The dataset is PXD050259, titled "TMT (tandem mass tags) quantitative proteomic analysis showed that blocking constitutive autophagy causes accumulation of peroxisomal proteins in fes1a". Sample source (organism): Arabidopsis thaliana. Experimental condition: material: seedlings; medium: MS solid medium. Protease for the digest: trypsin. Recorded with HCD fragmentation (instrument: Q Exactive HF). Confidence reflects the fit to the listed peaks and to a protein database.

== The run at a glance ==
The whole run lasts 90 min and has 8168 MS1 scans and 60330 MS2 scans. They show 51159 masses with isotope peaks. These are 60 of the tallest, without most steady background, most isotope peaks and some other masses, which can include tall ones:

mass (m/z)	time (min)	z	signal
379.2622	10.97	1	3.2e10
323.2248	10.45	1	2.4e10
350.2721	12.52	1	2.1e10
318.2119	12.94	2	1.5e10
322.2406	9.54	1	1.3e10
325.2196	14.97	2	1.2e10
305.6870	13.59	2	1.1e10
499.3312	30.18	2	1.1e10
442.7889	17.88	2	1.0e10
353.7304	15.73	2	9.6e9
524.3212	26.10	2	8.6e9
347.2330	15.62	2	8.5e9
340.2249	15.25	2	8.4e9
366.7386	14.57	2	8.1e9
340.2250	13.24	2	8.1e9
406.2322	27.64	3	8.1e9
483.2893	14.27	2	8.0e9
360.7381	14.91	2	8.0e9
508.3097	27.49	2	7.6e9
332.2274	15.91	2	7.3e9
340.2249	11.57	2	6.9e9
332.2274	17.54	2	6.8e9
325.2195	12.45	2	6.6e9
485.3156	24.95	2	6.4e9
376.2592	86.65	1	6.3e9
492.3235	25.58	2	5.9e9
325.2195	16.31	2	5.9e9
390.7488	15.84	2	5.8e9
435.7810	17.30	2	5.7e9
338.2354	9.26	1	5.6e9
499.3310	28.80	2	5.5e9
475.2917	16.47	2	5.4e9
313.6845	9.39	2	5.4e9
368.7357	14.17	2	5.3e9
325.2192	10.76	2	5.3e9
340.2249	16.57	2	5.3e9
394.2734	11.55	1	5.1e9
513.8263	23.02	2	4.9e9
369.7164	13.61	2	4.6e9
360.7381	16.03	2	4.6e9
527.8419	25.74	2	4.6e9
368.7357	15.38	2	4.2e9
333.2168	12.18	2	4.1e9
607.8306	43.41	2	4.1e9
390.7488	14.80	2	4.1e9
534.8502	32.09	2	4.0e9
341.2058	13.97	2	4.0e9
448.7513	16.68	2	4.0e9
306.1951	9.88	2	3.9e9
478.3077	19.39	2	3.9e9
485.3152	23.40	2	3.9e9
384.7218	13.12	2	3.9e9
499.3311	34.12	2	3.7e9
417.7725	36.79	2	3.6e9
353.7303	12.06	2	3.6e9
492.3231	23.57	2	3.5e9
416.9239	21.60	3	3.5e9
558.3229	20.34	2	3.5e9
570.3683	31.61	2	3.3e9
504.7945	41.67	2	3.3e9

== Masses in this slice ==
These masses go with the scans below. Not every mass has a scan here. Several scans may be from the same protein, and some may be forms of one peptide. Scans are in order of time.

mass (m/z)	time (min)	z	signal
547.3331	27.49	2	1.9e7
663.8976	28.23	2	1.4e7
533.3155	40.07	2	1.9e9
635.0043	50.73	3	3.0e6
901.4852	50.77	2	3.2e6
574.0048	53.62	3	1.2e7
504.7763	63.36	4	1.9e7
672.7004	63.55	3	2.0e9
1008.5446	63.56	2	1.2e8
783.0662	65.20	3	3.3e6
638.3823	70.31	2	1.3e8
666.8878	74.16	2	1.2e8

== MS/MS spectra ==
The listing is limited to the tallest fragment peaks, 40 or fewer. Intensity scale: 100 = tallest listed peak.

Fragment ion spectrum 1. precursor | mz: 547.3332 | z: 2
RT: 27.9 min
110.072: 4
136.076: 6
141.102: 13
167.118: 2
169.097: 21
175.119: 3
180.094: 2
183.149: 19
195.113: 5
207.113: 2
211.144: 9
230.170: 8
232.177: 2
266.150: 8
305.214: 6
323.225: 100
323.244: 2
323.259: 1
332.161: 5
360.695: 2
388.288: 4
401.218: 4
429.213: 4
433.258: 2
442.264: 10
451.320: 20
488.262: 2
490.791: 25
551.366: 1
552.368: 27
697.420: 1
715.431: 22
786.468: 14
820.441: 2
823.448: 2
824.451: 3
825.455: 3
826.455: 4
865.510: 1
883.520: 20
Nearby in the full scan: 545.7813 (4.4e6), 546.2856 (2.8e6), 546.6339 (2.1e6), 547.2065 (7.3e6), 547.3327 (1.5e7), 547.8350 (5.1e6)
Fragment matches:
| m/z | ion |
|---|---|
| 451.32 | y1 +K(tmtpro) |
| 552.37 | y2 +T |
| 715.43 | y3 +Y |
| 786.47 | y4 +A |
| 883.52 | y5 +P |
| 442.26 | y5^2+ |
| 490.79 | y6^2+ +P |
| 211.14 | b2 +IP |
| 697.42 | y3-H2O |
| 865.51 | y5-H2O |
| 433.26 | y5-H2O^2+ |
| 183.15 | a2 |
| 141.10 | int(PA-CO) |
| 167.12 | int(PP-CO) |
| 169.10 | int(PA) |
| 195.11 | int(PP) |
| 266.15 | int(PPA) |
| 332.16 | int(PAY) |
| 429.21 | int(PPAY) |
| 136.08 | imm. Y |
| 305.21 | cleaved tag |
Best match: IPPAYTK(tmtpro)
Reliability: 99%
From: Ribulose bisphosphate carboxylase large chain (rbcL, O03042)

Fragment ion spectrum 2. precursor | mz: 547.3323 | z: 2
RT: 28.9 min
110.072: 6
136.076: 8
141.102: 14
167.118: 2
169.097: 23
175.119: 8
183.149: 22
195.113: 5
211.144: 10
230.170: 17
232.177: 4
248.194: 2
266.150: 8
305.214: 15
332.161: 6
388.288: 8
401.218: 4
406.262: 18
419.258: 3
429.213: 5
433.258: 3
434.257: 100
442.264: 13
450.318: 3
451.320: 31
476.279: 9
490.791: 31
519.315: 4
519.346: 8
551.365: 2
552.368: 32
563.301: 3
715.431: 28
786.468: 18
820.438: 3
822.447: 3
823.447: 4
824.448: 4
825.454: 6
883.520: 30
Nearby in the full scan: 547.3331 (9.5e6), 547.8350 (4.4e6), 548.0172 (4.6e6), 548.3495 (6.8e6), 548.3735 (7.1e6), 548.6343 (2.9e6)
The same precursor as scan 1. Shared peaks include that scan's b2, y1, y2, y3, y4, y5, y5^2+ and y6^2+.
Fragment matches:
| m/z | ion |
|---|---|
| 451.32 | y1 +K(tmtpro) |
| 552.37 | y2 +T |
| 715.43 | y3 +Y |
| 786.47 | y4 +A |
| 883.52 | y5 +P |
| 442.26 | y5^2+ |
| 490.79 | y6^2+ +P |
| 211.14 | b2 +IP |
| 433.26 | y5-H2O^2+ |
| 183.15 | a2 |
| 141.10 | int(PA-CO) |
| 167.12 | int(PP-CO) |
| 169.10 | int(PA) |
| 195.11 | int(PP) |
| 266.15 | int(PPA) |
| 332.16 | int(PAY) |
| 429.21 | int(PPAY) |
| 136.08 | imm. Y |
| 305.21 | cleaved tag |
Best match: IPPAYTK(tmtpro)
Reliability: 99%
From: Ribulose bisphosphate carboxylase large chain (rbcL, O03042)

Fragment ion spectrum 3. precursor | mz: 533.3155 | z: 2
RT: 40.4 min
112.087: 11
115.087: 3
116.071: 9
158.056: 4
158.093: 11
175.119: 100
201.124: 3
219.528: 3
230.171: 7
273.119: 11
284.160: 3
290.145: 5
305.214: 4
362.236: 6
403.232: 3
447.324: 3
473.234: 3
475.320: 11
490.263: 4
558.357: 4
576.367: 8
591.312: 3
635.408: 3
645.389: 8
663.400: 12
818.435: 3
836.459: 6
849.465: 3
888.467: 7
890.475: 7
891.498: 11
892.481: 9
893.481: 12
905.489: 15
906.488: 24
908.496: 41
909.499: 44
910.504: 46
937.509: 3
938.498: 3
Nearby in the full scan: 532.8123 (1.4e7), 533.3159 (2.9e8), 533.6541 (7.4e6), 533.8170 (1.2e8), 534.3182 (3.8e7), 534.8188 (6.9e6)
Fragment matches:
| m/z | ion |
|---|---|
| 175.12 | y1 +R |
| 290.15 | y2 +D |
| 403.23 | y3 +L |
| 490.26 | y4 +S |
| 591.31 | y5 +T |
| 362.24 | b1 +(tmtpro)-G |
| 475.32 | b2 +L |
| 576.37 | b3 +T |
| 663.40 | b4 +S |
| 158.09 | y1-NH3 |
| 273.12 | y2-NH3 |
| 473.23 | y4-NH3 |
| 558.36 | b3-H2O |
| 645.39 | b4-H2O |
| 447.32 | a2 |
| 635.41 | a4 |
| 201.12 | int(SL) |
| 112.09 | imm. R-NH3 |
| 305.21 | cleaved tag |
Best match: (tmtpro)-GLTSLDR
Reliability: 80%
Runners-up: (tmtpro)-GLTSIDR (15%)
I/L variants: identical fragment masses.
From: Ribulose bisphosphate carboxylase large chain (rbcL, O03042) (or a close relative)

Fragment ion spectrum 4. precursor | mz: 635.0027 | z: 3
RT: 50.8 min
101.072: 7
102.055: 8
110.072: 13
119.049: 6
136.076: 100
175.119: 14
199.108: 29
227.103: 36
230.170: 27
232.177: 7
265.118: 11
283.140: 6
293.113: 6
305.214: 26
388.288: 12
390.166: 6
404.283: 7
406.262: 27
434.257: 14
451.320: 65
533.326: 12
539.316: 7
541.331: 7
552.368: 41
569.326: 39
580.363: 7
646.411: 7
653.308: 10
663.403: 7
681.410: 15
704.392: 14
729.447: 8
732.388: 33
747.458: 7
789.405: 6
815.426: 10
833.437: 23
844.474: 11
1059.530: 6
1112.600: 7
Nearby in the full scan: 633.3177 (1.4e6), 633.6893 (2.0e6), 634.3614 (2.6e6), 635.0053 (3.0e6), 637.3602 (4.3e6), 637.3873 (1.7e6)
Fragment matches:
| m/z | ion |
|---|---|
| 451.32 | y1 +K(tmtpro) |
| 552.37 | y2 +T |
| 681.41 | y3 +E |
| 844.47 | y4 +Y |
| 406.26 | b1 +(tmtpro)-T |
| 569.33 | b2 +Y |
| 732.39 | b3 +Y |
| 833.44 | b4 +T |
| 1059.53 | b6 +PE |
| 663.40 | y3-H2O |
| 815.43 | b4-H2O |
| 541.33 | a2 |
| 704.39 | a3 |
| 199.11 | int(TP) |
| 227.10 | int(PE) |
| 265.12 | int(YT) |
| 293.11 | int(EY) |
| 390.17 | int(PEY) |
| 102.06 | imm. E |
| 136.08 | imm. Y |
| 305.21 | cleaved tag |
Best match: (tmtpro)-TYYTPEYETK(tmtpro)
Reliability: 99%
From: Ribulose bisphosphate carboxylase large chain (rbcL, O03042)

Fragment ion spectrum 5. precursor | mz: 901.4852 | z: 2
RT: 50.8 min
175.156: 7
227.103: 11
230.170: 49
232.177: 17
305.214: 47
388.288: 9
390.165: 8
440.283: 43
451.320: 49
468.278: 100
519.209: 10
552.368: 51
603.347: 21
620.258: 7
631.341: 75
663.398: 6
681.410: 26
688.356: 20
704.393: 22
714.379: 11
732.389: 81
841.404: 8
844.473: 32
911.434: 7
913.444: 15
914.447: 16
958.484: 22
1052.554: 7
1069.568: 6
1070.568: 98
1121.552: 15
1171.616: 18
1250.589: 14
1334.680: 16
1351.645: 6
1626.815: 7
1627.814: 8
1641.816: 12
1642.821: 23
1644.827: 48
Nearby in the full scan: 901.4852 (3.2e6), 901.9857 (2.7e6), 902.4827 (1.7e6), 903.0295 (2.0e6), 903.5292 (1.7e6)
Relative to scan 4, this peptide measures about 101.03 Da lighter. The peaks in common include that scan's y1, y2, y3 and y4. Shifted by that mass: scan 4's b4 to 732.39 (b3 here), b6 to 958.48 (b5 here).
Fragment matches:
| m/z | ion |
|---|---|
| 451.32 | y1 +K(tmtpro) |
| 552.37 | y2 +T |
| 681.41 | y3 +E |
| 844.47 | y4 +Y |
| 1070.57 | y6 +PE |
| 1171.62 | y7 +T |
| 1334.68 | y8 +Y |
| 468.28 | b1 +(tmtpro)-Y |
| 631.34 | b2 +Y |
| 732.39 | b3 +T |
| 958.48 | b5 +PE |
| 1121.55 | b6 +Y |
| 1250.59 | b7 +E |
| 1351.65 | b8 +T |
| 663.40 | y3-H2O |
| 1052.55 | y6-H2O |
| 714.38 | b3-H2O |
| 440.28 | a1 |
| 603.35 | a2 |
| 704.39 | a3 |
| 227.10 | int(PE) |
| 390.17 | int(PEY) |
| 519.21 | int(PEYE) |
| 620.26 | int(PEYET) |
| 305.21 | cleaved tag |
Best match: (tmtpro)-YYTPEYETK(tmtpro)
Reliability: 99%
From: Ribulose bisphosphate carboxylase large chain (rbcL, O03042)

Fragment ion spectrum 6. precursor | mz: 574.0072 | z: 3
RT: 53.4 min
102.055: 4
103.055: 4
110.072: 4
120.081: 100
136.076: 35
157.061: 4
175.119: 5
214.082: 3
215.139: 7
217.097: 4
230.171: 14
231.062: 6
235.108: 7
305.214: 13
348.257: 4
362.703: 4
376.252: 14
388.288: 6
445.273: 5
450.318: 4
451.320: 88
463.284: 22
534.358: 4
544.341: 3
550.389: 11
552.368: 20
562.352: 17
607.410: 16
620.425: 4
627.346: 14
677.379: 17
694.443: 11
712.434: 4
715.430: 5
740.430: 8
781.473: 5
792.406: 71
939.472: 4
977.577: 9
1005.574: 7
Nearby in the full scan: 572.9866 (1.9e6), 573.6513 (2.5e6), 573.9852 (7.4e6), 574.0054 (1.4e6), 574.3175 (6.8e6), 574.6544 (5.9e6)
Against scan 1, this peptide measures about 626.35 Da heavier. The peaks in common include scan 1's y1, y2 and y3.
Fragment matches:
| m/z | ion |
|---|---|
| 451.32 | y1 +K(tmtpro) |
| 552.37 | y2 +T |
| 715.43 | y3 +Y |
| 627.35 | b5 |
| 740.43 | b6 +I |
| 1005.57 | b9 +PPA |
| 534.36 | y2-H2O |
| 215.14 | a2 |
| 712.43 | a6 |
| 977.58 | a9 |
| 102.06 | imm. E |
| 136.08 | imm. Y |
| 305.21 | cleaved tag |
Best match: LEDLRIPPAYTK(tmtpro)
Reliability: 75%
From: Ribulose bisphosphate carboxylase large chain (rbcL, O03042), if the peptide is right

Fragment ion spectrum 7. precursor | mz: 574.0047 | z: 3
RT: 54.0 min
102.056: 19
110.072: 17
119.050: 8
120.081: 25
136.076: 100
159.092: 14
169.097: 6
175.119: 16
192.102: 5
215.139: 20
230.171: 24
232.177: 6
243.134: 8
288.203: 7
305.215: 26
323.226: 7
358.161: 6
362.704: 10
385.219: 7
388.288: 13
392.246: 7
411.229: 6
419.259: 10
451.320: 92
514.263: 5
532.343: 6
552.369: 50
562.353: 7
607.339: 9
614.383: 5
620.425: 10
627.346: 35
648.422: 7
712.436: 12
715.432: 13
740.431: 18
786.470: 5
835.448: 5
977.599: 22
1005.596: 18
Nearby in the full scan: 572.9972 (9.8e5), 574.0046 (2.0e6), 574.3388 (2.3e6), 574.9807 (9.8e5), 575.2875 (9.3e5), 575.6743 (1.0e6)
Compared with scan 1, this peptide measures about 626.34 Da heavier. Shared peaks include that scan's y1, y2, y3 and y4.
Fragment matches:
| m/z | ion |
|---|---|
| 451.32 | y1 +K(tmtpro) |
| 552.37 | y2 +T |
| 715.43 | y3 +Y |
| 786.47 | y4 +A |
| 243.13 | b2 +LE |
| 358.16 | b3 +D |
| 627.35 | b5 +LR |
| 740.43 | b6 +I |
| 215.14 | a2 |
| 712.44 | a6 |
| 169.10 | int(PA) |
| 385.22 | int(DLR) |
| 514.26 | int(EDLR) |
| 102.06 | imm. E |
| 136.08 | imm. Y |
| 305.22 | cleaved tag |
Best match: LEDLRIPPAYTK(tmtpro)
Reliability: 99%
From: Ribulose bisphosphate carboxylase large chain (rbcL, O03042)

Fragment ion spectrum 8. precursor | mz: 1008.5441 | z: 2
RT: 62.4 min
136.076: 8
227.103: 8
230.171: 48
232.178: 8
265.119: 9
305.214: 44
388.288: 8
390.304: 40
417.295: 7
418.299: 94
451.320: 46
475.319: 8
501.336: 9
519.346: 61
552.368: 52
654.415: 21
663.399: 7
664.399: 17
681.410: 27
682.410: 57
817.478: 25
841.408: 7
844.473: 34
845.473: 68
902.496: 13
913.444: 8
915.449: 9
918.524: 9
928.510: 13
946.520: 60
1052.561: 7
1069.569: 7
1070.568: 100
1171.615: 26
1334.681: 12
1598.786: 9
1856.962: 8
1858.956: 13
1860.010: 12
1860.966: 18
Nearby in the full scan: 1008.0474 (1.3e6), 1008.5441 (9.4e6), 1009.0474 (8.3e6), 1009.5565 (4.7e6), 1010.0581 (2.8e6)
Compared with scan 4, this peptide measures about 113.09 Da heavier. Recurring here: scan 4's y1, y2, y3 and y4. Moved by the same mass: that scan's b1 to 519.35 (b2 here), b2 to 682.41 (b3 here), b3 to 845.47 (b4 here), b4 to 946.52 (b5 here).
Fragment matches:
| m/z | ion |
|---|---|
| 451.32 | y1 +K(tmtpro) |
| 552.37 | y2 +T |
| 681.41 | y3 +E |
| 844.47 | y4 +Y |
| 1070.57 | y6 +PE |
| 1171.62 | y7 +T |
| 1334.68 | y8 +Y |
| 1598.79 | y10 +TY |
| 418.30 | b1 +(tmtpro)-L |
| 519.35 | b2 +T |
| 682.41 | b3 +Y |
| 845.47 | b4 +Y |
| 946.52 | b5 +T |
| 663.40 | y3-H2O |
| 1052.56 | y6-H2O |
| 501.34 | b2-H2O |
| 664.40 | b3-H2O |
| 928.51 | b5-H2O |
| 390.30 | a1 |
| 654.42 | a3 |
| 817.48 | a4 |
| 918.52 | a5 |
| 227.10 | int(PE) |
| 265.12 | int(TY) |
| 136.08 | imm. Y |
| 305.21 | cleaved tag |
Best match: (tmtpro)-LTYYTPEYETK(tmtpro)
Reliability: 99%
From: Ribulose bisphosphate carboxylase large chain (rbcL, O03042)

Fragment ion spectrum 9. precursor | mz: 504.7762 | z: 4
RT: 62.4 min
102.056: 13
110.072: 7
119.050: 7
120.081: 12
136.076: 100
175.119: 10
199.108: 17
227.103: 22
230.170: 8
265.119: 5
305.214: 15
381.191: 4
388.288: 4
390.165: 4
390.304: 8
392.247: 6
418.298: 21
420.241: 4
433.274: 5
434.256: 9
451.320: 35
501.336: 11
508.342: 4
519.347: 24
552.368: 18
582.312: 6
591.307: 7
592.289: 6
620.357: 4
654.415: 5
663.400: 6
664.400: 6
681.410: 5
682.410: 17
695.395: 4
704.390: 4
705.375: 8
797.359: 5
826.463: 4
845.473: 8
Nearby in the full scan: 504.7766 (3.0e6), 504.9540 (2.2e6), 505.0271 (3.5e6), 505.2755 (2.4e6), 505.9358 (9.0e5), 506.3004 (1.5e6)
The same neutral mass as scan 8, in a different charge state and at about the same time. Recurring here: that scan's b1, b2, b3, b4, y1, y2 and y3.
Fragment matches:
| m/z | ion |
|---|---|
| 451.32 | y1 +K(tmtpro) |
| 552.37 | y2 +T |
| 681.41 | y3 +E |
| 418.30 | b1 +(tmtpro)-L |
| 519.35 | b2 +T |
| 682.41 | b3 +Y |
| 845.47 | b4 +Y |
| 663.40 | y3-H2O |
| 826.46 | y4-H2O |
| 501.34 | b2-H2O |
| 664.40 | b3-H2O |
| 390.30 | a1 |
| 654.42 | a3 |
| 199.11 | int(TP) |
| 227.10 | int(PE) |
| 265.12 | int(TY) |
| 390.17 | int(PEY) |
| 102.06 | imm. E |
| 136.08 | imm. Y |
| 305.21 | cleaved tag |
Best match: (tmtpro)-LTYYTPEYETK(tmtpro)
Reliability: 99%
From: Ribulose bisphosphate carboxylase large chain (rbcL, O03042)

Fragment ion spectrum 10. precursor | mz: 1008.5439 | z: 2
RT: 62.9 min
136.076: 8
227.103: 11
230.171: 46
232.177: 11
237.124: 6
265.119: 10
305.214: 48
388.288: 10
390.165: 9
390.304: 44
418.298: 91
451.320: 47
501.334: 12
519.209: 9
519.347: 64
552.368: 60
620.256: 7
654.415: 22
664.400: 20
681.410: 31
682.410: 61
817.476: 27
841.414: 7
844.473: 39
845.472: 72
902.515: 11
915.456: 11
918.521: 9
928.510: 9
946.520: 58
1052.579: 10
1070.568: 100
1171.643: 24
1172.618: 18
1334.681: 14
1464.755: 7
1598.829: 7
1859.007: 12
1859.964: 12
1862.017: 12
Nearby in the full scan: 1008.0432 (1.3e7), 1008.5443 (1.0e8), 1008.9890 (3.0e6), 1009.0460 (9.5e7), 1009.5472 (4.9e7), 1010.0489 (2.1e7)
The same precursor as scan 8. Shared peaks include scan 8's b4, b5, y1, y2, y3, y4, y6 and y8.
Fragment matches:
| m/z | ion |
|---|---|
| 451.32 | y1 +K(tmtpro) |
| 552.37 | y2 +T |
| 681.41 | y3 +E |
| 844.47 | y4 +Y |
| 1070.57 | y6 +PE |
| 1334.68 | y8 +YT |
| 418.30 | b1 +(tmtpro)-L |
| 519.35 | b2 +T |
| 682.41 | b3 +Y |
| 845.47 | b4 +Y |
| 946.52 | b5 +T |
| 1172.62 | b7 +PE |
| 501.33 | b2-H2O |
| 664.40 | b3-H2O |
| 928.51 | b5-H2O |
| 390.30 | a1 |
| 654.42 | a3 |
| 817.48 | a4 |
| 918.52 | a5 |
| 227.10 | int(PE) |
| 237.12 | int(TY-CO) |
| 265.12 | int(TY) |
| 390.17 | int(PEY) |
| 519.21 | int(PEYE) |
| 620.26 | int(PEYET) |
| 136.08 | imm. Y |
| 305.21 | cleaved tag |
Best match: (tmtpro)-LTYYTPEYETK(tmtpro)
Reliability: 99%
From: Ribulose bisphosphate carboxylase large chain (rbcL, O03042)

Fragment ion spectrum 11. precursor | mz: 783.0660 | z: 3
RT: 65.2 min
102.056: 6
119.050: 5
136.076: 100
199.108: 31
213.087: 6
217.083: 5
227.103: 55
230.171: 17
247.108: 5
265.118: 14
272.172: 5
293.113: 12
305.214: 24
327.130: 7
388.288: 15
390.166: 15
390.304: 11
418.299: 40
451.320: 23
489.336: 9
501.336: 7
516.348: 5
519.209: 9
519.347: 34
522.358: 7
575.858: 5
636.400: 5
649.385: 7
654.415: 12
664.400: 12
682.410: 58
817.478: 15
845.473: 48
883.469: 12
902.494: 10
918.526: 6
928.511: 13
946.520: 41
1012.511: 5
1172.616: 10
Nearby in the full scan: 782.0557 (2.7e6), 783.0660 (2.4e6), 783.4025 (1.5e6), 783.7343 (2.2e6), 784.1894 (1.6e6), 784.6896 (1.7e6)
Against scan 9, this peptide measures about 331.10 Da heavier. Recurring here: that scan's b1, b2, b3 and b4. Moved by the same mass: that scan's y2 to 883.47 (y5 here), y3 to 1012.51 (y6 here).
Fragment matches:
| m/z | ion |
|---|---|
| 883.47 | y5 |
| 1012.51 | y6 +E |
| 418.30 | b1 +(tmtpro)-L |
| 519.35 | b2 +T |
| 682.41 | b3 +Y |
| 845.47 | b4 +Y |
| 946.52 | b5 +T |
| 1172.62 | b7 +PE |
| 217.08 | y2-H2O |
| 501.34 | b2-H2O |
| 664.40 | b3-H2O |
| 928.51 | b5-H2O |
| 390.30 | a1 |
| 654.42 | a3 |
| 817.48 | a4 |
| 918.53 | a5 |
| 199.11 | int(TP) |
| 227.10 | int(PE) |
| 247.11 | int(TY-H2O) |
| 265.12 | int(TY) |
| 293.11 | int(EY) |
| 390.17 | int(PEY) |
| 519.21 | int(PEYE) |
| 649.39 | int(TK(tmtpro)D) |
| 102.06 | imm. E |
| 136.08 | imm. Y |
| 305.21 | cleaved tag |
Best match: (tmtpro)-LTYYTPEYETK(tmtpro)DTD
Reliability: 99%
From: Ribulose bisphosphate carboxylase large chain (rbcL, O03042)

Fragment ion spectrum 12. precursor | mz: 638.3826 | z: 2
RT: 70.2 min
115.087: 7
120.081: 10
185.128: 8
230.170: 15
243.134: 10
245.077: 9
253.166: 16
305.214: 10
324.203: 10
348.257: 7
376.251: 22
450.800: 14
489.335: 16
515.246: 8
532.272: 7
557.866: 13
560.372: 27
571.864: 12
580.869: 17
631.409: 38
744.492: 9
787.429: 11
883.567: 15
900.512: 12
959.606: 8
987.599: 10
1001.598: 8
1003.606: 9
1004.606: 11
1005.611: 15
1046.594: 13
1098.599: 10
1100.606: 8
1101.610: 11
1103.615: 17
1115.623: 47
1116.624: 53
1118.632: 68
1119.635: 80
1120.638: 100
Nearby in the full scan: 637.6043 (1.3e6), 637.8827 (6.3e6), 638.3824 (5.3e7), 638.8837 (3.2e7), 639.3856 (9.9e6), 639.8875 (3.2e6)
Fragment matches:
| m/z | ion |
|---|---|
| 532.27 | y4 |
| 787.43 | y7 +AAL |
| 900.51 | y8 +L |
| 376.25 | b1 +(tmtpro)-A |
| 489.34 | b2 +L |
| 560.37 | b3 +A |
| 631.41 | b4 +A |
| 744.49 | b5 +L |
| 450.80 | b6^2+ +R |
| 571.86 | b8^2+ +LE |
| 245.08 | y2-H2O |
| 515.25 | y4-NH3 |
| 883.57 | b6-NH3 |
| 348.26 | a1 |
| 305.21 | cleaved tag |
Best match: (tmtpro)-ALAALRLED
Reliability: 99%
From: Ribulose bisphosphate carboxylase large chain (rbcL, O03042)

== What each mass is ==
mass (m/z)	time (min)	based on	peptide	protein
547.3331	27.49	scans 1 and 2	IPPAYTK(tmtpro)	rbcL
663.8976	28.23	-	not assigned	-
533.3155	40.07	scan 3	(tmtpro)-GLTSLDR (I or L uncertain)	rbcL (or a close relative)
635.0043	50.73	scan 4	(tmtpro)-TYYTPEYETK(tmtpro)	rbcL
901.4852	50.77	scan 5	(tmtpro)-YYTPEYETK(tmtpro)	rbcL
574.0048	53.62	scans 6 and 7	LEDLRIPPAYTK(tmtpro)	rbcL
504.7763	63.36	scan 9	(tmtpro)-LTYYTPEYETK(tmtpro)	rbcL
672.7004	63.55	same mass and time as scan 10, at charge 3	(tmtpro)-LTYYTPEYETK(tmtpro)	rbcL
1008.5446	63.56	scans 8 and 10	(tmtpro)-LTYYTPEYETK(tmtpro)	rbcL
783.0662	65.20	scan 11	(tmtpro)-LTYYTPEYETK(tmtpro)DTD	rbcL
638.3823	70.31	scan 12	(tmtpro)-ALAALRLED	rbcL
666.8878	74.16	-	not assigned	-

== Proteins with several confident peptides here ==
- Scans 1, 2, 3, 4, 5, 7, 8, 9, 10, 11 and 12: 8 peptides of Ribulose bisphosphate carboxylase large chain (rbcL, O03042). These scans cover residues 22-35, 73-79 and 129-146 of its 479 residues. 1 of the peptides could also come from a close relative. Scan 6 may belong here too.